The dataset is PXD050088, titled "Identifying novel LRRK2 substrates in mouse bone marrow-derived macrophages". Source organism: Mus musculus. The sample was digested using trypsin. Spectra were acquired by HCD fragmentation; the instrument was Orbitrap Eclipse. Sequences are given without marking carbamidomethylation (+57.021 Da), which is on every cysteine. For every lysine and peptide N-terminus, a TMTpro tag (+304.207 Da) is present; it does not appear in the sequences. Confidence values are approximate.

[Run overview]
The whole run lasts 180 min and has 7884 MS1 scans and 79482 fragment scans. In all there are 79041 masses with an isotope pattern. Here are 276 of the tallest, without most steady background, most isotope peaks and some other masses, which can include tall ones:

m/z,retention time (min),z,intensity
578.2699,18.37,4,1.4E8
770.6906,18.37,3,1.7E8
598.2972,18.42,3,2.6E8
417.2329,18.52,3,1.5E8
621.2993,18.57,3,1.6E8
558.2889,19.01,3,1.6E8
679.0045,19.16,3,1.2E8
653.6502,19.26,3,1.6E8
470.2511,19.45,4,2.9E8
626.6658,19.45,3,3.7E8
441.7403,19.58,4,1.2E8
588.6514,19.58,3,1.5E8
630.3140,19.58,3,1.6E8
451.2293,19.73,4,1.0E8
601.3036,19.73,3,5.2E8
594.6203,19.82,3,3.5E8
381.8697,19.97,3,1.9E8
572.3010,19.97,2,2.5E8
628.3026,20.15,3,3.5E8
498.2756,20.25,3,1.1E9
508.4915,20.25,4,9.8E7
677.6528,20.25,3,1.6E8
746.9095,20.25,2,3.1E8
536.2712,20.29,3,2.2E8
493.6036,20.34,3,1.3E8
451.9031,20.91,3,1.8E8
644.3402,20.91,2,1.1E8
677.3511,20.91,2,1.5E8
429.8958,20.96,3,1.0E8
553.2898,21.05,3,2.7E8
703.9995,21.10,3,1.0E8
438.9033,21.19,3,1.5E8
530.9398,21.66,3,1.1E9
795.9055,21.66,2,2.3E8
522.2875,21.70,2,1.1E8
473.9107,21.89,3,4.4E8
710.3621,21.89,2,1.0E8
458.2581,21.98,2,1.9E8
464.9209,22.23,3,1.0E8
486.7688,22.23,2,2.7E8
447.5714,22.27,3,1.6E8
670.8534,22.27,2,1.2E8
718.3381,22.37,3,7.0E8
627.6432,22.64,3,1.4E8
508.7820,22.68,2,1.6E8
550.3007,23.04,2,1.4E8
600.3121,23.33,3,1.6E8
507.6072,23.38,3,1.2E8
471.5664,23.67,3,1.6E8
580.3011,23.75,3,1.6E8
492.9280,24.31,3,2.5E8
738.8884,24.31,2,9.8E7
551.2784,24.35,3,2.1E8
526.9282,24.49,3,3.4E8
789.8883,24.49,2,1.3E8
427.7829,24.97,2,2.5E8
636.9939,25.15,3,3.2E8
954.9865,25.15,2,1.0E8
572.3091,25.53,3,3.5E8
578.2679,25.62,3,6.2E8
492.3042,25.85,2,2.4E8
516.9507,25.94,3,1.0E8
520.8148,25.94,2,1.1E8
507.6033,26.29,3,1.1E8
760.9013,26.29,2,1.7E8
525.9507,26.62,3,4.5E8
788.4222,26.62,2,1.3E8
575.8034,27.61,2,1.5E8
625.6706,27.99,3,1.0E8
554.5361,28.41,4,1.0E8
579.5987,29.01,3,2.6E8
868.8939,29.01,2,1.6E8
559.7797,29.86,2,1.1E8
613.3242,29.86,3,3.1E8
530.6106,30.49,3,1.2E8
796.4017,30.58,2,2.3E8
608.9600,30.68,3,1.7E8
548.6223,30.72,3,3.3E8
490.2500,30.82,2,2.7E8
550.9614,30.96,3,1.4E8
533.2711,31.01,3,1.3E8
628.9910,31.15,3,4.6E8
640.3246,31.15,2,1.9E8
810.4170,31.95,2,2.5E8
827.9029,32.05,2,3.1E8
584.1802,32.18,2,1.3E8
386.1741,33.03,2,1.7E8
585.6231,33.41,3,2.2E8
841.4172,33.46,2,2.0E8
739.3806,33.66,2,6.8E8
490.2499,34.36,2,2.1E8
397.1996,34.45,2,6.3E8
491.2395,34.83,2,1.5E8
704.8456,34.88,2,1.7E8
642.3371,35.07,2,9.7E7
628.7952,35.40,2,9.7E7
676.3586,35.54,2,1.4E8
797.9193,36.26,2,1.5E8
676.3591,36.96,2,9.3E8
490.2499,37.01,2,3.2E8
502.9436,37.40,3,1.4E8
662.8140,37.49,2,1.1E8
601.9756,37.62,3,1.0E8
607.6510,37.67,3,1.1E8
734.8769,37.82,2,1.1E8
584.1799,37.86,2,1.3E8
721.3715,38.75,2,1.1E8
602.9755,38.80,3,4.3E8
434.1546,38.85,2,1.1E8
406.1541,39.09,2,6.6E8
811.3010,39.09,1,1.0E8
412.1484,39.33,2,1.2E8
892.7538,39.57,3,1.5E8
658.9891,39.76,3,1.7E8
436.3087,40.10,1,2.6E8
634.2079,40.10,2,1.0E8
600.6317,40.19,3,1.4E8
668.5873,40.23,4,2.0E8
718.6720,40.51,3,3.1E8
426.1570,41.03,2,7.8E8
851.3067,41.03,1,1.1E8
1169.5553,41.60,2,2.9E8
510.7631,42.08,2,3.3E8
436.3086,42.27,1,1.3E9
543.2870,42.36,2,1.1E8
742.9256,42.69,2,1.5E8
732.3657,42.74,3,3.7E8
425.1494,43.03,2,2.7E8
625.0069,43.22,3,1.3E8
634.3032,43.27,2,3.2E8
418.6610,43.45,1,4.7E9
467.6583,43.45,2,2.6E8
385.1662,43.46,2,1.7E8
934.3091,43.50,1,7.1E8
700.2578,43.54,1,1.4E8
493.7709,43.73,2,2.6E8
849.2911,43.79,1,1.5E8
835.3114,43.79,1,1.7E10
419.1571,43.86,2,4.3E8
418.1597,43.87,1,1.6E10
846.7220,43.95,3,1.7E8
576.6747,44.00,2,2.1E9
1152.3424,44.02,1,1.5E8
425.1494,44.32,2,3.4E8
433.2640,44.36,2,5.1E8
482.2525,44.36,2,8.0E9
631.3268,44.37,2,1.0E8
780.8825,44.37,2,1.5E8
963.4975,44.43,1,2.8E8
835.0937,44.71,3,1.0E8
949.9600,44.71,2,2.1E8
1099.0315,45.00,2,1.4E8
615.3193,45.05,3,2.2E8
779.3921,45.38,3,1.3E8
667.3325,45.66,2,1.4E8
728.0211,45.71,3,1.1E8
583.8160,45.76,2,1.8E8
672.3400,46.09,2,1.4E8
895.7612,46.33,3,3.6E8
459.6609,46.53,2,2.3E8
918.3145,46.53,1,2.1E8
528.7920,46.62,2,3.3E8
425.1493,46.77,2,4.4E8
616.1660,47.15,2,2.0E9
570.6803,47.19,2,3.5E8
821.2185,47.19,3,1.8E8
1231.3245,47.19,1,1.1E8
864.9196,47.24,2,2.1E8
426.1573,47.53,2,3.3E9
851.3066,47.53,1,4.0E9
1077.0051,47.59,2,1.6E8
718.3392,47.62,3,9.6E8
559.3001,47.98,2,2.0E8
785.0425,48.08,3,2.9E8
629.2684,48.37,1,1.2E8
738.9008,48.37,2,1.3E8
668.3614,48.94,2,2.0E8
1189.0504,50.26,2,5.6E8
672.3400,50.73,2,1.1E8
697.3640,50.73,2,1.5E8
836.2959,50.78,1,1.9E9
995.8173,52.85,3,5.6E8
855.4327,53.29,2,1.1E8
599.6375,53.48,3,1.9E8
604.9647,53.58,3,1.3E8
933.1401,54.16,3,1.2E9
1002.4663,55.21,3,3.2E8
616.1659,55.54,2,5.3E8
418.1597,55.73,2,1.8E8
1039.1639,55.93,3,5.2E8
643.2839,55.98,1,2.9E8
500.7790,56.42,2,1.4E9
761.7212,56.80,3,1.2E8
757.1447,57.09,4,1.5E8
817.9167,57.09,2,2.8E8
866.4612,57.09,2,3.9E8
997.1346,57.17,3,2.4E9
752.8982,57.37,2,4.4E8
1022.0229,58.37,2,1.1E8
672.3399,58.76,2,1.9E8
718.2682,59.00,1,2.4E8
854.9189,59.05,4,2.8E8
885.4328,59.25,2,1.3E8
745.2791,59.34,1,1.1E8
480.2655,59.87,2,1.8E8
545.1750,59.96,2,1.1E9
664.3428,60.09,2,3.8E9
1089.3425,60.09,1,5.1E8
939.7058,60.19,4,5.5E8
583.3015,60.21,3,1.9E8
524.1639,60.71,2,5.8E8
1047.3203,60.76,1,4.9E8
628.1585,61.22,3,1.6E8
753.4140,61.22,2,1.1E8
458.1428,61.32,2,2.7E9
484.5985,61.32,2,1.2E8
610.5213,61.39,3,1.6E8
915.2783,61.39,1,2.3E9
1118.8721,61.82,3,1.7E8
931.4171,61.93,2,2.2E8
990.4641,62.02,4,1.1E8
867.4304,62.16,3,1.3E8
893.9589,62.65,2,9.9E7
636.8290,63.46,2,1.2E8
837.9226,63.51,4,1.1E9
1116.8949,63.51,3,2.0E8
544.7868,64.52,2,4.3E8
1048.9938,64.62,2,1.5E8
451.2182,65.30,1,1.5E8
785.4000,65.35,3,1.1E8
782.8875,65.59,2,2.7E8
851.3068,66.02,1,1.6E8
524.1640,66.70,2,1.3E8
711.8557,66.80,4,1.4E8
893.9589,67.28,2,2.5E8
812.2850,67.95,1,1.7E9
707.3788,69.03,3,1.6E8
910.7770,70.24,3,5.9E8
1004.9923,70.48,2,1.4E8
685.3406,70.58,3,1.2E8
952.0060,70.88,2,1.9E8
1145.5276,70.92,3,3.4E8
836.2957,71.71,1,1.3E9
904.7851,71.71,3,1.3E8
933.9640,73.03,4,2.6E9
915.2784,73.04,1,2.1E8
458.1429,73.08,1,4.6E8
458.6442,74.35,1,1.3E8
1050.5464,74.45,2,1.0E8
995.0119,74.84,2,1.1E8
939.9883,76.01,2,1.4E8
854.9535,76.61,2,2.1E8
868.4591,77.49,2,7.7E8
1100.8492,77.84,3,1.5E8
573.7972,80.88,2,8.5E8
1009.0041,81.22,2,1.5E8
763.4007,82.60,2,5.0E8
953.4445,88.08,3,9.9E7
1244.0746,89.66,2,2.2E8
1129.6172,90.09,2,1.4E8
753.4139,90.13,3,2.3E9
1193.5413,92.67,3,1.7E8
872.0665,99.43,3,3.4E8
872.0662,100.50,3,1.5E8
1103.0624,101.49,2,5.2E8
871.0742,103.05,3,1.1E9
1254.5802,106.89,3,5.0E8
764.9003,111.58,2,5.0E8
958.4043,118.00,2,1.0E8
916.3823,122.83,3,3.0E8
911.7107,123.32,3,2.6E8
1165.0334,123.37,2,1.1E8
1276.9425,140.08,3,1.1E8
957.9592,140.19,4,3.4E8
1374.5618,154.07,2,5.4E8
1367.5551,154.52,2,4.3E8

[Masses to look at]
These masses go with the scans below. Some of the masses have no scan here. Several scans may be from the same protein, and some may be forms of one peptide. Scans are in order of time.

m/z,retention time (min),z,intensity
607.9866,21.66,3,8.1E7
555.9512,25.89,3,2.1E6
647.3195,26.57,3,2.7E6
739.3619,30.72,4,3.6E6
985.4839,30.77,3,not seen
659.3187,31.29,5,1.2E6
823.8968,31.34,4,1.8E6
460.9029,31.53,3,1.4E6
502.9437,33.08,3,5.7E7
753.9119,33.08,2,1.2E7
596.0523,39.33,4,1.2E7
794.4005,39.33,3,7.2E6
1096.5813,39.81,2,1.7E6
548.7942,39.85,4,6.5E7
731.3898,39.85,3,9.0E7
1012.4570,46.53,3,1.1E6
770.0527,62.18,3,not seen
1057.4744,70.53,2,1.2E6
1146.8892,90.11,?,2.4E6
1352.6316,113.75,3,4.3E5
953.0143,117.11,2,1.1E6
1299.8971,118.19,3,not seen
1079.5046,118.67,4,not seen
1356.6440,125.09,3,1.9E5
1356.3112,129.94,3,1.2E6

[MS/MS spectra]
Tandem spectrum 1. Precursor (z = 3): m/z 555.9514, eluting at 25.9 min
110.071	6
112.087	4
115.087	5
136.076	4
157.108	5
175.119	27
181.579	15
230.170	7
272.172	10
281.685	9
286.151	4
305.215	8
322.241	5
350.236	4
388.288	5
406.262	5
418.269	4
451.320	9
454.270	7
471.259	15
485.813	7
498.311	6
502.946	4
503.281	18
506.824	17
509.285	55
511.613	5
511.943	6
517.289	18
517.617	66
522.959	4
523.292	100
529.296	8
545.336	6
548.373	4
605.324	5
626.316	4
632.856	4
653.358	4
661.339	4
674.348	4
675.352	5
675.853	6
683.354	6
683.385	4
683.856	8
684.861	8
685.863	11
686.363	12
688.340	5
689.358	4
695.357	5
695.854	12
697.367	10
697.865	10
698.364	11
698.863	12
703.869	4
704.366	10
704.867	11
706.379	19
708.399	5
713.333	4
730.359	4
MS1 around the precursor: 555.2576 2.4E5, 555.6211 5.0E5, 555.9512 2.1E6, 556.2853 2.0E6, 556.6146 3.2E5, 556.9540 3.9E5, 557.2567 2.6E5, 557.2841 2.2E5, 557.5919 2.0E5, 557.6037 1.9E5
Fragment matches: 175.12 [y1 +R]; 517.29 [y4 +GRE]; 661.34 [y6 +GS]; 406.26 [b1 +T]; 281.69 [b2(2+) +R]; 157.11 [y1-18]; 286.15 [y2-18]; 730.36 [y7-98]; 545.34 [b2-17]; 708.40 [b3-17]; 454.27 [b5-98(2+)]; 632.86 [b9-98(2+)]; 523.29 [precursor-98(3+)]; 112.09 [imm(R-17)]; 136.08 [imm(Y)]; 305.22 [cleaved tag]
Proposed peptide: TRYLS[+79.9663]GSGRER (0.90) or TRYLSGS[+79.9663]GRER (0.05)
From: Brefeldin A-inhibited guanine nucleotide-exchange protein 2 (Arfgef2, A2A5R2)

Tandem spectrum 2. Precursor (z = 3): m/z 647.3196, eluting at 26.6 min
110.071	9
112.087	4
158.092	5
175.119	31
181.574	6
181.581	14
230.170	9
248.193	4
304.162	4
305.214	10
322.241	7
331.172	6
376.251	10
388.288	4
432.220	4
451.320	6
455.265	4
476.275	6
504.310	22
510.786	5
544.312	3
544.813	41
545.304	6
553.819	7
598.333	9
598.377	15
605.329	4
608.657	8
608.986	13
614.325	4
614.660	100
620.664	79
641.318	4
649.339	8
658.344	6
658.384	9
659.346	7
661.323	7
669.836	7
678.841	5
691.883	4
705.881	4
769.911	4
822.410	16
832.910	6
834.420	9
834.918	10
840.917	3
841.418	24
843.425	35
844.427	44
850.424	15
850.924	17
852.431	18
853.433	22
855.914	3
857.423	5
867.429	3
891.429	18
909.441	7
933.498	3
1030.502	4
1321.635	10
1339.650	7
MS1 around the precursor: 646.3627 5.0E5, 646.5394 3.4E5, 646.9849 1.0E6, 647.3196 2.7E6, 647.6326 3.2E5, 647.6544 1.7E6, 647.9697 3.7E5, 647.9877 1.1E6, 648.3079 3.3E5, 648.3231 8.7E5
Fragment matches: 175.12 [y1 +R]; 304.16 [y2 +E]; 432.22 [y3 +Q]; 545.30 [y4 +L]; 659.35 [y5 +N]; 822.41 [y6 +Y]; 376.25 [b1 +A]; 504.31 [b2 +Q]; 658.38 [b4 +PG]; 476.28 [b6(2+) +HR]; 158.09 [y1-17]; 891.43 [y7-98]; 669.84 [y11-98(2+)]; 510.79 [b7-98(2+)]; 649.34 [b9-98(2+)]; 705.88 [b10-98(2+)]; 769.91 [b11-98(2+)]; 614.66 [precursor-98(3+)]; 110.07 [imm(H)]; 112.09 [imm(R-17)]; 305.21 [cleaved tag]
Proposed peptide: AQPGHRS[+79.9663]YNLQER (0.99)
From: Anion exchange protein 2 (Slc4a2, P13808)

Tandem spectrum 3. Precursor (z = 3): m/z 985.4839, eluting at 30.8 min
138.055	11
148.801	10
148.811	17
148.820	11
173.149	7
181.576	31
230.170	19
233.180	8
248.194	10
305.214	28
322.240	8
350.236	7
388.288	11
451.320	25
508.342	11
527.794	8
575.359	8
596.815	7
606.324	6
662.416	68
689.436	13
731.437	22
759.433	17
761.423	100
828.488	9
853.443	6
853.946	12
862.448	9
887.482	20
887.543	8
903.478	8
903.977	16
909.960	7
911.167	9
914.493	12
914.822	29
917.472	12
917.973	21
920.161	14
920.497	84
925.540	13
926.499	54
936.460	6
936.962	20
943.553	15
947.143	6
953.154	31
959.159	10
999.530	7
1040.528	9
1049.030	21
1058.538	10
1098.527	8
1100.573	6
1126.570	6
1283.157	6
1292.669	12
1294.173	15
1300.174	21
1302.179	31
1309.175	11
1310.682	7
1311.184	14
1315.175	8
Fragment matches: 451.32 [y1 +K]; 508.34 [y2 +G]; 662.42 [y4 +PG]; 575.36 [b2 +NR]; 761.42 [b4 +AD]; 527.79 [b6(2+) +HR]; 731.44 [y5-98]; 828.49 [y6-98]; 925.54 [y7-98]; 853.44 [b13-98(2+)]; 917.47 [b14-98(2+)]; 305.21 [cleaved tag]; 853.95 [b13-98(2+) iso1]; 917.97 [b14-98(2+) iso1]
Proposed peptide: NRADHRSS[+79.9663]PNVANQPPS[+79.9663]PGGK (0.75) or NRADHRS[+79.9663]SPNVANQPPS[+79.9663]PGGK (0.20)
From: Afadin (Afdn, Q9QZQ1)

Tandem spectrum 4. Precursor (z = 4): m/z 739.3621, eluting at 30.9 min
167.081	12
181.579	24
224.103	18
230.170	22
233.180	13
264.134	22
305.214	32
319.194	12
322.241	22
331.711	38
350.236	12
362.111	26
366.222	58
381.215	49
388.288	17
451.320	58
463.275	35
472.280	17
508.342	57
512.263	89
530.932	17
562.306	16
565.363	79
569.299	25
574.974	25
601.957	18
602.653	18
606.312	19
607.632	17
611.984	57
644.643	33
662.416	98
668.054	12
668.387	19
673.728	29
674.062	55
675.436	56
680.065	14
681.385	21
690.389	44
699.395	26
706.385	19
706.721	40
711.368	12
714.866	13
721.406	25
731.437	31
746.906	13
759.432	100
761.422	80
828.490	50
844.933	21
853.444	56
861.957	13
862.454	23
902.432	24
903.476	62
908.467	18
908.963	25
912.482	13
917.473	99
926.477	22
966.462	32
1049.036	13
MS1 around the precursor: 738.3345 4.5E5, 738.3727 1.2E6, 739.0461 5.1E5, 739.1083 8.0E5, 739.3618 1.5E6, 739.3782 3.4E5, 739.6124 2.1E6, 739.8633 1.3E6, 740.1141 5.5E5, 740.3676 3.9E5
Fragment matches: 451.32 [y1 +K]; 508.34 [y2 +G]; 565.36 [y3 +G]; 662.42 [y4 +P]; 331.71 [y4(2+)]; 512.26 [y7(2+) +PPS[+79.9663]]; 761.42 [b4]; 381.22 [b4(2+)]; 902.43 [b13(2+)]; 601.96 [b13(3+)]; 966.46 [b14(2+) +Q]; 644.64 [b14(3+)]; 731.44 [y5-98]; 366.22 [y5-98(2+)]; 828.49 [y6-98]; 463.28 [y7-98(2+)]; 562.31 [b7-98(2+)]; 711.37 [b10-98(2+)]; 853.44 [b13-98(2+)]; 917.47 [b14-98(2+)]; 714.87 [precursor-98(4+)]; 362.11 [internal PPS[+79.9663]]; 305.21 [cleaved tag]
Proposed peptide: NRADHRS[+79.9663]SPNVANQPPS[+79.9663]PGGK (0.60) or NRADHRSS[+79.9663]PNVANQPPS[+79.9663]PGGK (0.40)
From: Afadin (Afdn, Q9QZQ1)

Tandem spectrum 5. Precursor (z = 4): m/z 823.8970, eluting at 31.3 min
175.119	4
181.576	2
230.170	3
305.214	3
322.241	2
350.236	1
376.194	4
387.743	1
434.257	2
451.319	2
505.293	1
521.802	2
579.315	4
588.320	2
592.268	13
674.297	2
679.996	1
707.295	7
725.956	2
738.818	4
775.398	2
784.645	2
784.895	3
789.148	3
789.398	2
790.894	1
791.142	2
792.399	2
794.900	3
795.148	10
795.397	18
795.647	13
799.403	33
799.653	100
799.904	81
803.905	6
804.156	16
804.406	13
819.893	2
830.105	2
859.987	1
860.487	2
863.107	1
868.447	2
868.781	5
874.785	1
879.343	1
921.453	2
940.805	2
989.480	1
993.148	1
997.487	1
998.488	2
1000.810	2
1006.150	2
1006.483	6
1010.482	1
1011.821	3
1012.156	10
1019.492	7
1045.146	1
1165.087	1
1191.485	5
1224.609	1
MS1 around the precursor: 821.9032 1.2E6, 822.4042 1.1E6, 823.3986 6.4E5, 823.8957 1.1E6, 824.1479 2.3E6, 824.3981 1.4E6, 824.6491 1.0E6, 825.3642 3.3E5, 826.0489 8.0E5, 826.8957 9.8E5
Fragment matches: 175.12 [y1 +R]; 376.19 [y3 +NS]; 592.27 [y5 +SE]; 707.30 [y6 +D]; 879.34 [y8 +GD]; 1191.49 [y11 +PSQ]; 674.30 [y12(2+) +R]; 738.82 [y13(2+) +E]; 1019.49 [y15(2+) +KE]; 680.00 [y15(3+)]; 434.26 [b1 +E]; 505.29 [b2 +A]; 387.74 [b4(2+) +LR]; 1010.48 [y15-18(2+)]; 521.80 [b7-98(2+)]; 579.32 [b8-98(2+)]; 859.99 [b10-98(2+)]; 799.40 [precursor-98(4+)]; 305.21 [cleaved tag]; 799.65 [precursor-98(4+) iso1]; 799.90 [precursor-98(4+) iso2]; 860.49 [b10-98(2+) iso1]
Proposed peptide: EALRQAS[+79.9663]DKEERPSQGDDSENSR (0.99)
From: Afadin (Afdn, Q9QZQ1)

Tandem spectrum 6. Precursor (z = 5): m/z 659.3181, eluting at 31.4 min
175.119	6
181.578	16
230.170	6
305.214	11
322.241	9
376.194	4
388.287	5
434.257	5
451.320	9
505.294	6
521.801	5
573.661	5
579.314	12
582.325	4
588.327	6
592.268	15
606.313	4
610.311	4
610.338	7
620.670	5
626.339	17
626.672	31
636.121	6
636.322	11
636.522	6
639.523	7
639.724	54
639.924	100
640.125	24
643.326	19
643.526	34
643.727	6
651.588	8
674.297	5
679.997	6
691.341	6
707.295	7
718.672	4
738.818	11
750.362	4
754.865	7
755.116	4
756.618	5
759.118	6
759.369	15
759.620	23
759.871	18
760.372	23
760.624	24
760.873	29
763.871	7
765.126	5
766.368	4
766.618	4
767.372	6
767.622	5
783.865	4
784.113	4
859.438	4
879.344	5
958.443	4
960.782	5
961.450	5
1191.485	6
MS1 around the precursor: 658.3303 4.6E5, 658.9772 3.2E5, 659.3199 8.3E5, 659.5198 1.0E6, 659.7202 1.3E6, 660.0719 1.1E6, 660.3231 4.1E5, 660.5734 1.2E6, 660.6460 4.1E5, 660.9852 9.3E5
Same neutral mass as scan 5, in a different charge state and at about the same time. The peaks in common include scan 5's y3, y5, y6, y8, y11, y12(2+), y13(2+) and y15(3+).
Fragment matches: 175.12 [y1 +R]; 376.19 [y3 +NS]; 592.27 [y5 +SE]; 707.30 [y6 +D]; 879.34 [y8 +GD]; 1191.49 [y11 +PSQ]; 674.30 [y12(2+) +R]; 738.82 [y13(2+) +E]; 680.00 [y15(3+) +KE]; 434.26 [b1 +E]; 505.29 [b2 +A]; 606.31 [b10(3+)]; 521.80 [b7-98(2+)]; 579.31 [b8-98(2+)]; 639.72 [precursor-98(5+)]; 305.21 [cleaved tag]; 639.92 [precursor-98(5+) iso1]; 640.13 [precursor-98(5+) iso2]
Proposed peptide: EALRQAS[+79.9663]DKEERPSQGDDSENSR (0.99)
From: Afadin (Afdn, Q9QZQ1)

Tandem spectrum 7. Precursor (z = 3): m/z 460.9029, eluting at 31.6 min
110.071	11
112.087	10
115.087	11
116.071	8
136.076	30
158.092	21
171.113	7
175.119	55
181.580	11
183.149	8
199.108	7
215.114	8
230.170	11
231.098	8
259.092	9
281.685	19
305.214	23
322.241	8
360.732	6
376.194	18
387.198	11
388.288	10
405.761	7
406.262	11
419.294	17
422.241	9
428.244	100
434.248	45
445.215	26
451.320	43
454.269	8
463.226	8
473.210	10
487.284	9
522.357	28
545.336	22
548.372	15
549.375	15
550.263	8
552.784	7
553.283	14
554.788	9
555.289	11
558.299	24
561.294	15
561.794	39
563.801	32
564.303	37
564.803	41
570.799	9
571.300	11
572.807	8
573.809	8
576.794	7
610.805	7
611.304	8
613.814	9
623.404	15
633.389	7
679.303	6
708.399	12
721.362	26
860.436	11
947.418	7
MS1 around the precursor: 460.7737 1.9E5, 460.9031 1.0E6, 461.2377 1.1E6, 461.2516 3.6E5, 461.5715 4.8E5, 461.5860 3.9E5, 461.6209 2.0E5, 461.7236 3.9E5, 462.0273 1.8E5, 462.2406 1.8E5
Against scan 1, this peptide measures about 285.15 Da lighter. Recurring here: scan 1's b1, b2(2+) and y1. Shifted by that mass: scan 1's y6 to 376.19 (y4 here).
Fragment matches: 175.12 [y1 +R]; 376.19 [y4 +GSG]; 406.26 [b1 +T]; 281.69 [b2(2+) +R]; 158.09 [y1-17]; 215.11 [y2-17]; 445.22 [y5-98]; 558.30 [y6-98]; 721.36 [y7-98]; 545.34 [b2-17]; 708.40 [b3-17]; 454.27 [b5-98(2+)]; 428.24 [precursor-98(3+)]; 112.09 [imm(R-17)]; 136.08 [imm(Y)]; 305.21 [cleaved tag]
Proposed peptide: TRYLS[+79.9663]GSGR (0.99)
From: Brefeldin A-inhibited guanine nucleotide-exchange protein 2 (Arfgef2, A2A5R2)

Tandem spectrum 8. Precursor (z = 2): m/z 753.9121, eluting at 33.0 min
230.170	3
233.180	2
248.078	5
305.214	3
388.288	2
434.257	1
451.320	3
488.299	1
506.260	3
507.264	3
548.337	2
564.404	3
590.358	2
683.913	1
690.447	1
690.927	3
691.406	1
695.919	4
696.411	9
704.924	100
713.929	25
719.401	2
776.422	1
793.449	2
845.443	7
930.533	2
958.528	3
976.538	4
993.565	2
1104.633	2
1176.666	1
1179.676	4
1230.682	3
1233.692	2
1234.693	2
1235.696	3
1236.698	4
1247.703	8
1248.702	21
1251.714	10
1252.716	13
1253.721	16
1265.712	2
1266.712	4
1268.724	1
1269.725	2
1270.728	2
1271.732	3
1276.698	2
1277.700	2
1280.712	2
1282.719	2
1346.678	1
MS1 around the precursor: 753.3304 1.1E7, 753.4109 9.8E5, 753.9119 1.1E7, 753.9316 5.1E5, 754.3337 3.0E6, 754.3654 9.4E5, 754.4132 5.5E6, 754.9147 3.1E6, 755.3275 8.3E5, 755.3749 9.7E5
Fragment matches: 451.32 [y1 +K]; 564.40 [y2 +L]; 434.26 [b1 +E]; 590.36 [b2 +R]; 719.40 [b3 +E]; 776.42 [b4 +G]; 690.45 [y4-98]; 488.30 [y6-98(2+)]; 845.44 [b5-98]; 958.53 [b6-98]; 691.41 [a3]; 704.92 [precursor-98(2+)]; 305.21 [cleaved tag]
Proposed peptide: EREGS[+79.9663]LK (0.99)
From: Brefeldin A-inhibited guanine nucleotide-exchange protein 2 (Arfgef2, A2A5R2)

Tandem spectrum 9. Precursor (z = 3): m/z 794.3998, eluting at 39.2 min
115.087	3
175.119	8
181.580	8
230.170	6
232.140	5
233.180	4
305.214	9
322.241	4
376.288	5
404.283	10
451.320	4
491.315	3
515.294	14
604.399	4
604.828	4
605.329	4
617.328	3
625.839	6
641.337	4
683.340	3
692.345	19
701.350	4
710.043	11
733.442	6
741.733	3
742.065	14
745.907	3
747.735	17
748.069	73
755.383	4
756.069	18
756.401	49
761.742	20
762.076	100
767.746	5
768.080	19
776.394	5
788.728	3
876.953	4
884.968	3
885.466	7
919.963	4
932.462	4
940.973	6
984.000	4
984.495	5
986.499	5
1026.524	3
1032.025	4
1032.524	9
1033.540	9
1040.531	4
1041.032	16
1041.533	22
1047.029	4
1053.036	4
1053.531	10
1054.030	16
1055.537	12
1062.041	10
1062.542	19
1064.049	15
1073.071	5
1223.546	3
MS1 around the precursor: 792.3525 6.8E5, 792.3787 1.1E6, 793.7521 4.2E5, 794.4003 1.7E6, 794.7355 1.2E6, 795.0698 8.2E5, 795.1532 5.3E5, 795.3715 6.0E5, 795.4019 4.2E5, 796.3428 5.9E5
Fragment matches: 175.12 [y1 +R]; 232.14 [y2 +G]; 515.29 [y5 +PVS]; 404.28 [b1 +V]; 491.32 [b2 +S]; 604.40 [b3 +L]; 733.44 [b4 +E]; 1033.54 [b7 +NGE]; 1032.03 [b16(2+)]; 641.34 [y7-98]; 625.84 [y12-98(2+)]; 884.97 [b14-98(2+)]; 376.29 [a1]; 761.74 [precursor-98(3+)]; 788.73 [precursor-17(3+)]; 305.21 [cleaved tag]; 1032.52 [b16(2+) iso1]
Proposed peptide: VSLENGEAPRERGS[+79.9663]PVSGR (0.99)
From: Brefeldin A-inhibited guanine nucleotide-exchange protein 2 (Arfgef2, A2A5R2)

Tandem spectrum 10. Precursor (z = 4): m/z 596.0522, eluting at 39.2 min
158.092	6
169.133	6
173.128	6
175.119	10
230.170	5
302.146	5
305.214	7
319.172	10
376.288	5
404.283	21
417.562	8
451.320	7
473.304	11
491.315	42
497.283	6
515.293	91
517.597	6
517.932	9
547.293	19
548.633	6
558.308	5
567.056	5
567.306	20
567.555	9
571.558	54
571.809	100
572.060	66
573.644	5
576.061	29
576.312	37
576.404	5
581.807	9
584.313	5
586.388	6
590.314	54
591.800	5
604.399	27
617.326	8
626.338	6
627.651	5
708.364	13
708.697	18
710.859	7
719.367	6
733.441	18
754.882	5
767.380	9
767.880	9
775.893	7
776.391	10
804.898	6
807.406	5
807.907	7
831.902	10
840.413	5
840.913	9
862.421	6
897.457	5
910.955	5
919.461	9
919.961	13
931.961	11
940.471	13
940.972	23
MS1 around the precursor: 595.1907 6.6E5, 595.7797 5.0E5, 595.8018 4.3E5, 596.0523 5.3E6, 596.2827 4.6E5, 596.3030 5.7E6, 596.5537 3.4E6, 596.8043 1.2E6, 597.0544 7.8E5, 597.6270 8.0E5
The same neutral mass as scan 9, in a different charge state and at about the same time. Recurring here: scan 9's b1, b2, b3, b4, y1 and y5.
Fragment matches: 175.12 [y1 +R]; 319.17 [y3 +SG]; 515.29 [y5 +PV]; 404.28 [b1 +V]; 491.32 [b2 +S]; 604.40 [b3 +L]; 733.44 [b4 +E]; 567.31 [b13(3+)]; 158.09 [y1-17]; 302.15 [y3-17]; 497.28 [y5-18]; 584.31 [y6-98]; 775.89 [y15-98(2+)]; 840.41 [y16-98(2+)]; 940.47 [y18-98(2+)]; 473.30 [b2-18]; 586.39 [b3-18]; 376.29 [a1]; 576.40 [a3]; 571.56 [precursor-98(4+)]; 591.80 [precursor-17(4+)]; 305.21 [cleaved tag]; 571.81 [precursor-98(4+) iso1]; 572.06 [precursor-98(4+) iso2]; 776.39 [y15-98(2+) iso1]; 840.91 [y16-98(2+) iso1]; 940.97 [y18-98(2+) iso1]
Proposed peptide: VSLENGEAPRERGS[+79.9663]PVSGR (0.99)
From: Brefeldin A-inhibited guanine nucleotide-exchange protein 2 (Arfgef2, A2A5R2)

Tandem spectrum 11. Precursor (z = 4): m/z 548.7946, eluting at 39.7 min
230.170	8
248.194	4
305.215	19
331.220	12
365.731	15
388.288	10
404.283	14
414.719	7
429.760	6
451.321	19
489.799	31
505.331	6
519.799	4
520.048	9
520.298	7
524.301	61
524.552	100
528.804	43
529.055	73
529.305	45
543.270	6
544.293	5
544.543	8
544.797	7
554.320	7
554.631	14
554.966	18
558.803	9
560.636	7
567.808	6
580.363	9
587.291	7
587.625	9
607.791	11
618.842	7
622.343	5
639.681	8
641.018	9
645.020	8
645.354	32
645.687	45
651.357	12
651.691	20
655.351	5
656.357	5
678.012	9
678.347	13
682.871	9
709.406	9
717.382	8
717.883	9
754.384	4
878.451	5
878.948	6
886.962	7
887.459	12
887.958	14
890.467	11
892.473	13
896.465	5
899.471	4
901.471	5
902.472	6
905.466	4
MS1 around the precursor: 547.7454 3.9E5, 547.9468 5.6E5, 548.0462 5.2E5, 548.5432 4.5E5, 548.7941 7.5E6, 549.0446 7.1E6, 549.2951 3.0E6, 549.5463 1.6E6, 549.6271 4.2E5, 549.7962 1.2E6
Fragment matches: 451.32 [y1 +K]; 580.36 [y2 +E]; 709.41 [y3 +E]; 489.80 [y5(2+) +LR]; 554.32 [y6(2+) +E]; 618.84 [y7(2+) +E]; 682.87 [y8(2+) +Q]; 404.28 [b1 +V]; 505.33 [b2 +T]; 331.22 [b3(2+) +R]; 414.72 [b4(2+) +S[+79.9663]]; 543.27 [b6(2+) +QE]; 607.79 [b7(2+) +E]; 717.38 [y9-98(2+)]; 365.73 [b4-98(2+)]; 429.76 [b5-98(2+)]; 558.80 [b7-98(2+)]; 524.30 [precursor-98(4+)]; 544.29 [precursor-18(4+)]; 544.54 [precursor-17(4+)]; 305.22 [cleaved tag]; 524.55 [precursor-98(4+) iso1]; 544.80 [precursor-17(4+) iso1]; 717.88 [y9-98(2+) iso1]
Proposed peptide: VTRS[+79.9663]QEELREEK (0.99)
From: Afadin (Afdn, Q9QZQ1)

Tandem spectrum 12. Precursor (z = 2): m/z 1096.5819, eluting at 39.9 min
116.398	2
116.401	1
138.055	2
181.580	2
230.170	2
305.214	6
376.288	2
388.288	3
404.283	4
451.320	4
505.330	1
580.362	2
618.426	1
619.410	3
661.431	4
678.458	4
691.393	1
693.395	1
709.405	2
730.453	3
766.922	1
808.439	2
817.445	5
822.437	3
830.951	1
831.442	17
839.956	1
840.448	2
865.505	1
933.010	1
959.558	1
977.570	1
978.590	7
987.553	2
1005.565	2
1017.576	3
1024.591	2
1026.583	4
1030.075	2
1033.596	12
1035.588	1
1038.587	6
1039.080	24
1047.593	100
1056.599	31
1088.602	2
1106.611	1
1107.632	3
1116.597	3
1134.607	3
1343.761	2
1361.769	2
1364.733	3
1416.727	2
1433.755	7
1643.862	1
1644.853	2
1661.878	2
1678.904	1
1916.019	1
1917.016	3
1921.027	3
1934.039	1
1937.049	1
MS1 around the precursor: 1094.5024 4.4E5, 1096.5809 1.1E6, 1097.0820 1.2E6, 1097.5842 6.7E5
The same neutral mass as scan 11, in a different charge state and at about the same time. Recurring here: scan 11's b1, b2, y1, y2 and y3.
Fragment matches: 451.32 [y1 +K]; 580.36 [y2 +E]; 709.41 [y3 +E]; 865.51 [y4 +R]; 978.59 [y5 +L]; 1107.63 [y6 +E]; 1364.73 [y8 +QE]; 404.28 [b1 +V]; 505.33 [b2 +T]; 661.43 [b3 +R]; 691.39 [y3-18]; 1433.76 [y9-98]; 730.45 [b4-98]; 987.55 [b6-98]; 1116.60 [b7-98]; 693.40 [b9-98(2+)]; 1643.86 [b11-98]; 822.44 [b11-98(2+)]; 376.29 [a1]; 1047.59 [precursor-98(2+)]; 305.21 [cleaved tag]; 1644.85 [b11-98 iso1]
Proposed peptide: VTRS[+79.9663]QEELREEK (0.99)
From: Afadin (Afdn, Q9QZQ1)

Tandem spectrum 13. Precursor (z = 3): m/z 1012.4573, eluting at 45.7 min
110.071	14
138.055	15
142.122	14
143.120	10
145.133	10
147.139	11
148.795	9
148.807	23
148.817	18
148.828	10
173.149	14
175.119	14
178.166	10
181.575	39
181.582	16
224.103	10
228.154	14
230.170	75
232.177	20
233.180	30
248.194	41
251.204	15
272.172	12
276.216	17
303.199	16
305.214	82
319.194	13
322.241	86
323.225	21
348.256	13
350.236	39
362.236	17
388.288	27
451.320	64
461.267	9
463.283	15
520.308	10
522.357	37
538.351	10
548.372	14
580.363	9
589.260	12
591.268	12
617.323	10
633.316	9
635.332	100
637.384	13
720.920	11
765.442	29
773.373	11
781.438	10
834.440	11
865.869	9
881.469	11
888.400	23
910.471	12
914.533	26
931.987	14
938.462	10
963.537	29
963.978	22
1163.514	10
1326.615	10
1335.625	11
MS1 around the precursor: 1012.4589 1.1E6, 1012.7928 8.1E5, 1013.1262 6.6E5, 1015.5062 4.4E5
Fragment matches: no ion series assigned
Proposed peptide: no peptide assigned

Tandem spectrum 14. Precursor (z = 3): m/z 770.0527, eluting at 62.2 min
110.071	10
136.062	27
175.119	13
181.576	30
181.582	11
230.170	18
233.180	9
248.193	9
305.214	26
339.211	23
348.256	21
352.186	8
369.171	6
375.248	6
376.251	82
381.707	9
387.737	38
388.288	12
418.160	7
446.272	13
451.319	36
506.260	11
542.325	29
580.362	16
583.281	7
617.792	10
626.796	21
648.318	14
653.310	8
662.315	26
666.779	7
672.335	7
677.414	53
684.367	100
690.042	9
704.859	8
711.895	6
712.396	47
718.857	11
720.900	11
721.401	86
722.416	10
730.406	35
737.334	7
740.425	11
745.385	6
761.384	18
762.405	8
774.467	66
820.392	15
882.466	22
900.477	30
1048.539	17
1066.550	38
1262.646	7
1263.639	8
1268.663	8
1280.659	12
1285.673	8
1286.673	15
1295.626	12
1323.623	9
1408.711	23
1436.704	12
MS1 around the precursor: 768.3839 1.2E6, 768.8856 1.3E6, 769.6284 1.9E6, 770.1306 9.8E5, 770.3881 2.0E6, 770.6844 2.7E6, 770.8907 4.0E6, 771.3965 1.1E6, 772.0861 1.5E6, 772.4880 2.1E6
Fragment matches: 451.32 [y1 +K]; 580.36 [y2 +E]; 677.41 [y3 +P]; 339.21 [y3(2+)]; 774.47 [y4 +P]; 387.74 [y4(2+)]; 762.41 [b4]; 381.71 [b4(2+)]; 745.39 [b4-17]; 583.28 [b9-98(2+)]; 626.80 [b10-98(2+)]; 666.78 [b10-18(2+)]; 1323.62 [b11-98]; 662.32 [b11-98(2+)]; 1436.70 [b12-98]; 718.86 [b12-98(2+)]; 305.21 [cleaved tag]
Proposed peptide: DRADGS[+79.9663]GYGSALPPEK (0.85) or DRADGSGYGS[+79.9663]ALPPEK (0.15)
From: Afadin (Afdn, Q9QZQ1)

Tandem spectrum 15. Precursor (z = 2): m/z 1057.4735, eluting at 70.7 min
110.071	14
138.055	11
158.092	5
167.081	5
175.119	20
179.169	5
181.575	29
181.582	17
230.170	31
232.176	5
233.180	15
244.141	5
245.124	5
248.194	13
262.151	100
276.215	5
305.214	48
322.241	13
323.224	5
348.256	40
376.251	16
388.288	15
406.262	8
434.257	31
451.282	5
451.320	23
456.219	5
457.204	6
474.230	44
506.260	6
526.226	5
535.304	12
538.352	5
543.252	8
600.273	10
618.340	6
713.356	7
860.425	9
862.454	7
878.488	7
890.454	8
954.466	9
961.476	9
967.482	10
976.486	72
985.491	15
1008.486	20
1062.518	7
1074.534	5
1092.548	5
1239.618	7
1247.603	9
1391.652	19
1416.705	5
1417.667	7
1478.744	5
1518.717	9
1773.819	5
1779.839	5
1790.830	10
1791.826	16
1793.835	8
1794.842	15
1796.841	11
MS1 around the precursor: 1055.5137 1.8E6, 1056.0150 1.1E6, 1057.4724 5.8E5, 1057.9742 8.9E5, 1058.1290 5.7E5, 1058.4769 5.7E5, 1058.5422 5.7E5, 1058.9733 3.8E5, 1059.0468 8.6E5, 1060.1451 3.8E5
Fragment matches: 175.12 [y1 +R]; 262.15 [y2 +S]; 474.23 [y4 +PD]; 434.26 [b1 +E]; 535.30 [b2 +T]; 1416.71 [b10]; 158.09 [y1-17]; 244.14 [y2-18]; 245.12 [y2-17]; 456.22 [y4-18]; 457.20 [y4-17]; 543.25 [y5-98]; 600.27 [y6-98]; 713.36 [y7-98]; 860.43 [y8-98]; 961.48 [y9-98]; 1062.52 [y10-98]; 1247.60 [y12-98]; 618.34 [b3-64]; 890.45 [b6-64]; 1092.55 [b8-64]; 1239.62 [b9-64]; 406.26 [a1]; 1008.49 [precursor-98(2+)]; 305.21 [cleaved tag]
Proposed peptide: ETM[+15.9949]SGQTTFLGS[+79.9663]PDSR (0.99)
From: Oxysterol-binding protein-related protein 5 (Osbpl5, Q9ER64)

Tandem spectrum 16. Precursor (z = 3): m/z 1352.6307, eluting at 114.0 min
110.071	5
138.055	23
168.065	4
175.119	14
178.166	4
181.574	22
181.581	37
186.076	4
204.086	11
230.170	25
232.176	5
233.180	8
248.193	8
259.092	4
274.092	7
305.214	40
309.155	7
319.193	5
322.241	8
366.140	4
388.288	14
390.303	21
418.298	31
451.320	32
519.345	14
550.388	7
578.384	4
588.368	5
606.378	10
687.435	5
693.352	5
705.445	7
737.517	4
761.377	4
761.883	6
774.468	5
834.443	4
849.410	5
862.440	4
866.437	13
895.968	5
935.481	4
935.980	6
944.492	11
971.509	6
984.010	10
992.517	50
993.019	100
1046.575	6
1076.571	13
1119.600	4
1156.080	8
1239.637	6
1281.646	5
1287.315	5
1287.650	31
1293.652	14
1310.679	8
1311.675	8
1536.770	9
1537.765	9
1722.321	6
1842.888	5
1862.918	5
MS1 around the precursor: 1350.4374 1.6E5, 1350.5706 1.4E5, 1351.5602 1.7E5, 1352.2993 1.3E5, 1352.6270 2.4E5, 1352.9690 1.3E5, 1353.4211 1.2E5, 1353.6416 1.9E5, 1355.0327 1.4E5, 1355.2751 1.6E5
Fragment matches: 175.12 [y1 +R]; 866.44 [y7]; 1076.57 [y9 +PI]; 1239.64 [y10 +Y]; 1310.68 [y11 +A]; 1536.77 [y13 +PE]; 992.52 [y17(2+)]; 418.30 [b1 +I]; 519.35 [b2 +T]; 606.38 [b3 +S]; 705.45 [b4 +V]; 849.41 [y7-17]; 1293.65 [y11-17]; 935.48 [y16-17(2+)]; 984.01 [y17-17(2+)]; 588.37 [b3-18]; 687.44 [b4-18]; 774.47 [b5-98]; 1046.58 [b8-98]; 390.30 [a1]; 578.38 [a3]; 305.21 [cleaved tag]; 935.98 [y16-17(2+) iso1]; 993.02 [y17(2+) iso1]; 1311.68 [y11 iso1]; 1537.77 [y13 iso1]
Proposed peptide: ITSVS[+79.9663]TGNLCTEEQS[+79.9663]PPPRPEAYPIPTQTYTR at M+1 (0.70) or ITSVST[+79.9663]GNLCTEEQS[+79.9663]PPPRPEAYPIPTQTYTR at M+1 (0.15)
From: Afadin (Afdn, Q9QZQ1), if the peptide is right

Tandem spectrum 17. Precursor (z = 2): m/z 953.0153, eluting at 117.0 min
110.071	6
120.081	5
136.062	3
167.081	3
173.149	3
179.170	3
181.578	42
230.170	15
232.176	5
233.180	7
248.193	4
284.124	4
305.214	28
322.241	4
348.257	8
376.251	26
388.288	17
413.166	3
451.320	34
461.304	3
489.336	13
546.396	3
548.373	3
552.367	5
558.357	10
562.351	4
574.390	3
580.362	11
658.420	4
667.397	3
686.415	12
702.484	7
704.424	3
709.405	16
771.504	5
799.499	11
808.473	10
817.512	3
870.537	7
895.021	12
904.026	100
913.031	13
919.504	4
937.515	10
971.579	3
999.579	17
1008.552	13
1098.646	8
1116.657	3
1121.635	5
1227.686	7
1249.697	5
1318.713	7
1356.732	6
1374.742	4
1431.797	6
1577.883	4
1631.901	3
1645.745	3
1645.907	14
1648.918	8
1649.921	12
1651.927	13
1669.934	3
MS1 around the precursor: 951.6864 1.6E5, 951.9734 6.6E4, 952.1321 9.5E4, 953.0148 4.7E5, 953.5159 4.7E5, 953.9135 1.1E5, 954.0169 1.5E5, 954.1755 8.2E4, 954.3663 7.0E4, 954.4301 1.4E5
Fragment matches: 451.32 [y1 +K]; 580.36 [y2 +E]; 709.41 [y3 +E]; 808.47 [y4 +V]; 937.52 [y5 +E]; 1008.55 [y6 +A]; 1121.64 [y7 +L]; 1249.70 [y8 +Q]; 376.25 [b1 +A]; 489.34 [b2 +L]; 562.35 [y2-18]; 919.50 [y5-18]; 1318.71 [y9-98]; 1431.80 [y10-98]; 558.36 [b3-98]; 686.42 [b4-98]; 799.50 [b5-98]; 870.54 [b6-98]; 999.58 [b7-98]; 1098.65 [b8-98]; 1227.69 [b9-98]; 1356.73 [b10-98]; 348.26 [a1]; 904.03 [precursor-98(2+)]; 305.21 [cleaved tag]
Proposed peptide: ALS[+79.9663]QLAEVEEK (0.99)
From: Sorting nexin-2 (Snx2, Q9CWK8) (or a close relative)

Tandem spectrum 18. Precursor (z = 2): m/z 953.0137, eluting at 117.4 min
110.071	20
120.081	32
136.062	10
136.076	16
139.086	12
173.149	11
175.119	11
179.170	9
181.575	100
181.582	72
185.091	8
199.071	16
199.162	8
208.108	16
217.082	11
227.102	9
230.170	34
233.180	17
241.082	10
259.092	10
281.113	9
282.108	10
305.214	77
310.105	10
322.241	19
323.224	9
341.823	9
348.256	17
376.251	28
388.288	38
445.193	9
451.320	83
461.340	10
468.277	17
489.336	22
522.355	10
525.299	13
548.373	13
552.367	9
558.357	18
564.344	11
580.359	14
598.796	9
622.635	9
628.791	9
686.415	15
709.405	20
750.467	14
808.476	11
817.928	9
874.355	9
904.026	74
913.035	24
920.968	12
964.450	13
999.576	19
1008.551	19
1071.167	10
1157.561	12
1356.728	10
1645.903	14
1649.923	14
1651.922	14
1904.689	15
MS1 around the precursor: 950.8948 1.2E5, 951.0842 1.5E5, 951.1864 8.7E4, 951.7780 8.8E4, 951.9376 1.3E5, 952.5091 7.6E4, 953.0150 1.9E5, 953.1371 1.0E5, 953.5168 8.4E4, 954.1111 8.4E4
Same precursor as scan 17 and at about the same time. Recurring here: that scan's b1, b2, y1, y2, y3, y4 and y6.
Fragment matches: 451.32 [y1 +K]; 580.36 [y2 +E]; 709.41 [y3 +E]; 808.48 [y4 +V]; 1008.55 [y6 +AE]; 376.25 [b1 +A]; 489.34 [b2 +L]; 558.36 [b3-98]; 686.42 [b4-98]; 999.58 [b7-98]; 1356.73 [b10-98]; 348.26 [a1]; 461.34 [a2]; 904.03 [precursor-98(2+)]; 305.21 [cleaved tag]
Proposed peptide: ALS[+79.9663]QLAEVEEK (0.99)
From: Sorting nexin-2 (Snx2, Q9CWK8) (or a close relative)

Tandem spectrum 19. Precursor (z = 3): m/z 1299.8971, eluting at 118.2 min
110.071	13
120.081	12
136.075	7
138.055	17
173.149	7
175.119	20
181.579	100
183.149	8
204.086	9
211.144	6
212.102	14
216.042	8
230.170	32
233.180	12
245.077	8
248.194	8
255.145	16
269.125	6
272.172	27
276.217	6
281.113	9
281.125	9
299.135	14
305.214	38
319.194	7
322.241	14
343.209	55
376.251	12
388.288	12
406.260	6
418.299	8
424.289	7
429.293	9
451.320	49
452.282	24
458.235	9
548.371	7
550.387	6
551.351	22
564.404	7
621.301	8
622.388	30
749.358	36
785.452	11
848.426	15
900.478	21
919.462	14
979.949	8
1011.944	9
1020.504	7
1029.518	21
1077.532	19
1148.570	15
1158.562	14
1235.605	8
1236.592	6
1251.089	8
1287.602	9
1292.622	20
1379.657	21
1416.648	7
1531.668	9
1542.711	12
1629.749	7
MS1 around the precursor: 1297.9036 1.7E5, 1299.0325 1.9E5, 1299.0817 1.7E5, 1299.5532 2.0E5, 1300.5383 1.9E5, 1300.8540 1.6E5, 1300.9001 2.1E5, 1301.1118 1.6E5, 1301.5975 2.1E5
Fragment matches: 175.12 [y1 +R]; 272.17 [y2 +P]; 343.21 [y3 +A]; 458.24 [y4 +D]; 621.30 [y5 +Y]; 749.36 [y7 +GA]; 848.43 [y8 +V]; 919.46 [y9 +A]; 1020.50 [y10 +T]; 1077.53 [y11 +G]; 1148.57 [y12 +A]; 1235.61 [y13 +S]; 1292.62 [y14 +G]; 1379.66 [y15 +S]; 1542.71 [y16 +Y]; 1629.75 [y17 +S]; 452.28 [b1 +F]; 551.35 [b2 +V]; 622.39 [b3 +A]; 785.45 [b4 +Y]; 900.48 [b5 +D]; 1029.52 [b6 +E]; 1158.56 [b7 +E]; 1287.60 [b8 +E]; 1416.65 [b9 +E]; 1531.67 [b10 +D]; 255.15 [y2-17]; 424.29 [a1]; 212.10 [internal PN]; 245.08 [internal DE]; 269.13 [internal GPN]; 281.13 [internal PNS-18]; 299.14 [internal PNS]; 120.08 [imm(F)]; 136.08 [imm(Y)]; 216.04 [imm(Y(ph))]; 305.21 [cleaved tag]
Proposed peptide: FVAYDEEEEDY[+79.9663]GPAGPNSYSGSAGTAVGAYDAPR at M+1 (0.70) or FVAYDEEEEDYGPAGPNS[+79.9663]YSGSAGTAVGAYDAPR at M+1 (0.25)
From: Afadin (Afdn, Q9QZQ1)

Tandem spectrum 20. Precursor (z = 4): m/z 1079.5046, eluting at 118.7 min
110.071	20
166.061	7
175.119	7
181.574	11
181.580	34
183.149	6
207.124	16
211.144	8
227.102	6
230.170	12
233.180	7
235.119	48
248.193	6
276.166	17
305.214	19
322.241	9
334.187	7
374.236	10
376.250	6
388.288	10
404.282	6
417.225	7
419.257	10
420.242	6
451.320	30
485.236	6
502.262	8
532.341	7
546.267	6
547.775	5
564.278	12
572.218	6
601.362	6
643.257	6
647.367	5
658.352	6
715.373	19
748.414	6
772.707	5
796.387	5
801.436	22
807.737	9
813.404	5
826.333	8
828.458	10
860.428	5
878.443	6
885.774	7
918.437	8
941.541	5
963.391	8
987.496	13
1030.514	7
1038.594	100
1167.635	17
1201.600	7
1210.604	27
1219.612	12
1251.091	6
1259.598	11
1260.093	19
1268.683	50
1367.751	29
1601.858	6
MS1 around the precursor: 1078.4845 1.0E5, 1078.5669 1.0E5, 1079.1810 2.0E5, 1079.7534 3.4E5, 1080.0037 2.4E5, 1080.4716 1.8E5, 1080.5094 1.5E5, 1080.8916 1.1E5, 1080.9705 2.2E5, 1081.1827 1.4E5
Fragment matches: 175.12 [y1 +R]; 276.17 [y2 +T]; 502.26 [y4 +PE]; 658.35 [y6 +GV]; 715.37 [y7 +G]; 828.46 [y8 +I]; 941.54 [y9 +L]; 1038.59 [y10 +P]; 1167.64 [y11 +E]; 1268.68 [y12 +T]; 1367.75 [y13 +V]; 1601.86 [y15 +PH]; 801.44 [y15(2+)]; 419.26 [b1 +N]; 532.34 [b2 +I]; 485.24 [y4-17]; 601.36 [b3-98]; 183.15 [internal PL-28]; 207.12 [internal PH-28]; 211.14 [internal PL]; 227.10 [internal EP]; 235.12 [internal PH]; 334.19 [internal PHV]; 564.28 [internal PHVTE]; 110.07 [imm(H)]; 305.21 [cleaved tag]
Proposed peptide: NIS[+79.9663]AGS[+79.9663]LGS[+79.9663]LLGHHHAQGTESDPHVTEPLIGGVPETR (0.20) or NIS[+79.9663]AGS[+79.9663]LGSLLGHHHAQGTES[+79.9663]DPHVTEPLIGGVPETR (0.15) or NIS[+79.9663]AGSLGS[+79.9663]LLGHHHAQGTES[+79.9663]DPHVTEPLIGGVPETR (0.15) or NIS[+79.9663]AGS[+79.9663]LGSLLGHHHAQGT[+79.9663]ESDPHVTEPLIGGVPETR (0.10)
From: Anion exchange protein 2 (Slc4a2, P13808), if the peptide is right

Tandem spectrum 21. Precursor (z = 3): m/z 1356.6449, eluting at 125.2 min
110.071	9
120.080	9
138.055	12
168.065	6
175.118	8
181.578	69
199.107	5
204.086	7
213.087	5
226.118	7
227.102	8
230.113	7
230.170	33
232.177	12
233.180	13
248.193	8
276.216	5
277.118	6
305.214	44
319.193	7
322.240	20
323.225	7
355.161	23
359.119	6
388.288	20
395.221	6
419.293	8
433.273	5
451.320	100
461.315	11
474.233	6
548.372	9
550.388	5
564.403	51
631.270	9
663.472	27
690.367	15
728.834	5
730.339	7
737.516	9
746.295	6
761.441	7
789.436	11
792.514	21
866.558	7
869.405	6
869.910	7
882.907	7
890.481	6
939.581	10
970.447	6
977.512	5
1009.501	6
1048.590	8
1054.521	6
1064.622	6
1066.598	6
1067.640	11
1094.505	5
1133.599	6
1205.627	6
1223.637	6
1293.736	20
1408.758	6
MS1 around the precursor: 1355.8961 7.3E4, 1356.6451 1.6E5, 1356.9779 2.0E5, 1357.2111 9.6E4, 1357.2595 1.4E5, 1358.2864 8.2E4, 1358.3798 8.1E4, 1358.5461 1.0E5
Fragment matches: 451.32 [y1 +K]; 564.40 [y2 +I]; 663.47 [y3 +V]; 792.51 [y4 +E]; 939.58 [y5 +F]; 1067.64 [y6 +Q]; 1293.74 [y8 +PE]; 1408.76 [y9 +D]; 461.32 [b1 +R]; 882.91 [b13(2+)]; 690.37 [b3-98]; 789.44 [b4-98]; 869.41 [b4-18]; 395.22 [b4-98(2+)]; 890.48 [b5-98]; 970.45 [b5-18]; 977.51 [b6-98]; 1205.63 [b8-98]; 199.11 [internal PE-28]; 213.09 [internal DP]; 227.10 [internal PE]; 230.11 [internal TQ]; 277.12 [internal FE]; 355.16 [internal PEQ]; 359.12 [internal QDD]; 631.27 [internal PEQFE]; 730.34 [internal PEQFEV]; 120.08 [imm(F)]; 305.21 [cleaved tag]
Proposed peptide: RCS[+79.9663]VTSVESTVSSGTQT[+79.9663]AIQDDPEQFEVIK at M+1 (0.20) or RCS[+79.9663]VTSVESTVSSGT[+79.9663]QTAIQDDPEQFEVIK at M+1 (0.20) or RCS[+79.9663]VTSVESTVSS[+79.9663]GTQTAIQDDPEQFEVIK at M+1 (0.10) or RCS[+79.9663]VTSVESTVS[+79.9663]SGTQTAIQDDPEQFEVIK at M+1 (0.10)
From: Brefeldin A-inhibited guanine nucleotide-exchange protein 2 (Arfgef2, A2A5R2), if the peptide is right

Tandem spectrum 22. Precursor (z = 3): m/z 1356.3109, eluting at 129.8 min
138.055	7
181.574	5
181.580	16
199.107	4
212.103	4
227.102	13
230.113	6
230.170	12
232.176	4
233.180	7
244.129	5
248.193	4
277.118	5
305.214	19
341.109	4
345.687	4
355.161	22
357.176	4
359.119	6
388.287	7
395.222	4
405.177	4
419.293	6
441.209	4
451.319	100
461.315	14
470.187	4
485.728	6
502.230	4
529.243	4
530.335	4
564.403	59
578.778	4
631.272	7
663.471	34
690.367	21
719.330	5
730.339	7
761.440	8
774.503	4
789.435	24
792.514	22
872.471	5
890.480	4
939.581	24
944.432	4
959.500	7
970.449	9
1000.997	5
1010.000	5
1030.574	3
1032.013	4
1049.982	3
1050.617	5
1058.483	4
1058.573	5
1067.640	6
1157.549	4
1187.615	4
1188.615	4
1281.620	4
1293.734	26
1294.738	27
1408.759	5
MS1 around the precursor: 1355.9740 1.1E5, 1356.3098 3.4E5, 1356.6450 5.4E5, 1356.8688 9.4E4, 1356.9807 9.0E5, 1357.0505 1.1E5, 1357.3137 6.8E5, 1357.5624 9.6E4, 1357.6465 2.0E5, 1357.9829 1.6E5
Fragment matches: 451.32 [y1 +K]; 564.40 [y2 +I]; 663.47 [y3 +V]; 792.51 [y4 +E]; 939.58 [y5 +F]; 1067.64 [y6 +Q]; 1293.73 [y8 +PE]; 1408.76 [y9 +D]; 461.32 [b1 +R]; 774.50 [y4-18]; 1050.62 [y6-17]; 690.37 [b3-98]; 345.69 [b3-98(2+)]; 789.44 [b4-98]; 395.22 [b4-98(2+)]; 970.45 [b5-98]; 485.73 [b5-98(2+)]; 529.24 [b6-98(2+)]; 578.78 [b7-98(2+)]; 199.11 [internal PE-28]; 212.10 [internal TQ-18]; 227.10 [internal PE]; 230.11 [internal TQ]; 277.12 [internal FE]; 355.16 [internal PEQ]; 357.18 [internal IQD]; 359.12 [internal QDD]; 405.18 [internal EQF]; 470.19 [internal DPEQ]; 502.23 [internal PEQF]; 631.27 [internal PEQFE]; 730.34 [internal PEQFEV]; 305.21 [cleaved tag]; 1294.74 [y8 iso1]
Proposed peptide: RCS[+79.9663]VT[+79.9663]SVESTVSSGTQTAIQDDPEQFEVIK (0.45) or RCS[+79.9663]VTS[+79.9663]VESTVSSGTQTAIQDDPEQFEVIK (0.35)
From: Brefeldin A-inhibited guanine nucleotide-exchange protein 2 (Arfgef2, A2A5R2), if the peptide is right

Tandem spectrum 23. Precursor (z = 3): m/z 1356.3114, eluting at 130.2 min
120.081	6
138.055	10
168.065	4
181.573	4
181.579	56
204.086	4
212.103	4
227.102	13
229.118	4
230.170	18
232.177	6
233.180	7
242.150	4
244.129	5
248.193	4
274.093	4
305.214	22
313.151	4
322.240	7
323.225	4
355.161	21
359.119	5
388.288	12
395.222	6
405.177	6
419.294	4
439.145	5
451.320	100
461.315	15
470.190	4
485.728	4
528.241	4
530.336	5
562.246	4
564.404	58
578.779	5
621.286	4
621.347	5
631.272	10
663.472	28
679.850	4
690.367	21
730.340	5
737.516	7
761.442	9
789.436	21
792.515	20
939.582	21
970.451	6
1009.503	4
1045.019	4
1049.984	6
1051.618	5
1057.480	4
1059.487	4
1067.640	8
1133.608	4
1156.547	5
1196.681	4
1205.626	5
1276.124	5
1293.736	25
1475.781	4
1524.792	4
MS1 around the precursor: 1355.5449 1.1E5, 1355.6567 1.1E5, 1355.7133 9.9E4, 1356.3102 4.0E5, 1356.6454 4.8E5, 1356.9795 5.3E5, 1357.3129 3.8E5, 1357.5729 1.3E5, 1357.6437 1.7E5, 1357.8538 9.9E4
Fragment matches: 451.32 [y1 +K]; 564.40 [y2 +I]; 663.47 [y3 +V]; 792.52 [y4 +E]; 939.58 [y5 +F]; 1067.64 [y6 +Q]; 1196.68 [y7 +E]; 1293.74 [y8 +P]; 461.32 [b1 +R]; 621.35 [b2 +C]; 690.37 [b3-98]; 789.44 [b4-98]; 395.22 [b4-98(2+)]; 970.45 [b5-98]; 485.73 [b5-98(2+)]; 1057.48 [b6-98]; 1156.55 [b7-98]; 578.78 [b7-98(2+)]; 227.10 [internal PE]; 229.12 [internal VE]; 242.15 [internal IQ]; 355.16 [internal PEQ]; 359.12 [internal QDD]; 405.18 [internal EQF]; 470.19 [internal DPEQ]; 631.27 [internal PEQFE]; 730.34 [internal PEQFEV]; 120.08 [imm(F)]; 305.21 [cleaved tag]
Proposed peptide: RCS[+79.9663]VT[+79.9663]SVESTVSSGTQTAIQDDPEQFEVIK (0.60) or RCS[+79.9663]VTS[+79.9663]VESTVSSGTQTAIQDDPEQFEVIK (0.10) or RCS[+79.9663]VTSVESTVSS[+79.9663]GTQTAIQDDPEQFEVIK (0.05) or RCS[+79.9663]VTSVESTVS[+79.9663]SGTQTAIQDDPEQFEVIK (0.05)
From: Brefeldin A-inhibited guanine nucleotide-exchange protein 2 (Arfgef2, A2A5R2), if the peptide is right

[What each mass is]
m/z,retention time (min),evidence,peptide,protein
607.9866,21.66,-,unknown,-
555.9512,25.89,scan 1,TRYLS[+79.9663]GSGRER (site uncertain),Arfgef2
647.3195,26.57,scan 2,AQPGHRS[+79.9663]YNLQER,Slc4a2
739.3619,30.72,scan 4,NRADHRS[+79.9663]SPNVANQPPS[+79.9663]PGGK (site uncertain),Afdn
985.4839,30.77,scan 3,NRADHRSS[+79.9663]PNVANQPPS[+79.9663]PGGK (site uncertain),Afdn
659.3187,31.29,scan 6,EALRQAS[+79.9663]DKEERPSQGDDSENSR,Afdn
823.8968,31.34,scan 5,EALRQAS[+79.9663]DKEERPSQGDDSENSR,Afdn
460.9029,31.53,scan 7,TRYLS[+79.9663]GSGR,Arfgef2
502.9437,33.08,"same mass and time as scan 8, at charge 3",EREGS[+79.9663]LK,Arfgef2
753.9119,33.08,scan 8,EREGS[+79.9663]LK,Arfgef2
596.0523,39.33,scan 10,VSLENGEAPRERGS[+79.9663]PVSGR,Arfgef2
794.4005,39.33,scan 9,VSLENGEAPRERGS[+79.9663]PVSGR,Arfgef2
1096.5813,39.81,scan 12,VTRS[+79.9663]QEELREEK,Afdn
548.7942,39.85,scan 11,VTRS[+79.9663]QEELREEK,Afdn
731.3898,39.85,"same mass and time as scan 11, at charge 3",VTRS[+79.9663]QEELREEK,Afdn
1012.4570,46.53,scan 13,unknown,-
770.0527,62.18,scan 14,DRADGS[+79.9663]GYGSALPPEK (site uncertain),Afdn
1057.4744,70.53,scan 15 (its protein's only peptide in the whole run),ETM[+15.9949]SGQTTFLGS[+79.9663]PDSR,Osbpl5 (rests on one peptide)
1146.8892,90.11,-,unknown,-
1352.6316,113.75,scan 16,ITSVS[+79.9663]TGNLCTEEQS[+79.9663]PPPRPEAYPIPTQTYTR at M+1 (uncertain),"Afdn, if the peptide is right"
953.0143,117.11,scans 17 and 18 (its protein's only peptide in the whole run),ALS[+79.9663]QLAEVEEK,Snx2 (or a close relative) (rests on one peptide)
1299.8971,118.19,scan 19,FVAYDEEEEDY[+79.9663]GPAGPNSYSGSAGTAVGAYDAPR at M+1 (site uncertain),Afdn
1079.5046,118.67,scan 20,NIS[+79.9663]AGS[+79.9663]LGS[+79.9663]LLGHHHAQGTESDPHVTEPLIGGVPETR (only a guess),"Slc4a2, if the peptide is right"
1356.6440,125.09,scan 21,RCS[+79.9663]VTSVESTVSSGTQT[+79.9663]AIQDDPEQFEVIK at M+1 (only a guess),"Arfgef2, if the peptide is right"
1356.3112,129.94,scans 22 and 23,RCS[+79.9663]VT[+79.9663]SVESTVSSGTQTAIQDDPEQFEVIK (uncertain),"Arfgef2, if the peptide is right"

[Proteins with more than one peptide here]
- Scans 1, 7, 8, 9 and 10: 4 peptides of Brefeldin A-inhibited guanine nucleotide-exchange protein 2 (Arfgef2, A2A5R2). These scans cover residues 263-281 and 1018-1033 of its 1792 residues. Scans 21, 22 and 23 may belong here too.
- Scans 3, 4, 5, 6, 11, 12, 14 and 19: 5 peptides of Afadin (Afdn, Q9QZQ1). These scans cover residues 175-197, 368-383, 1166-1186, 1272-1283 and 1728-1761 of its 1820 residues. Scan 16 may belong here too.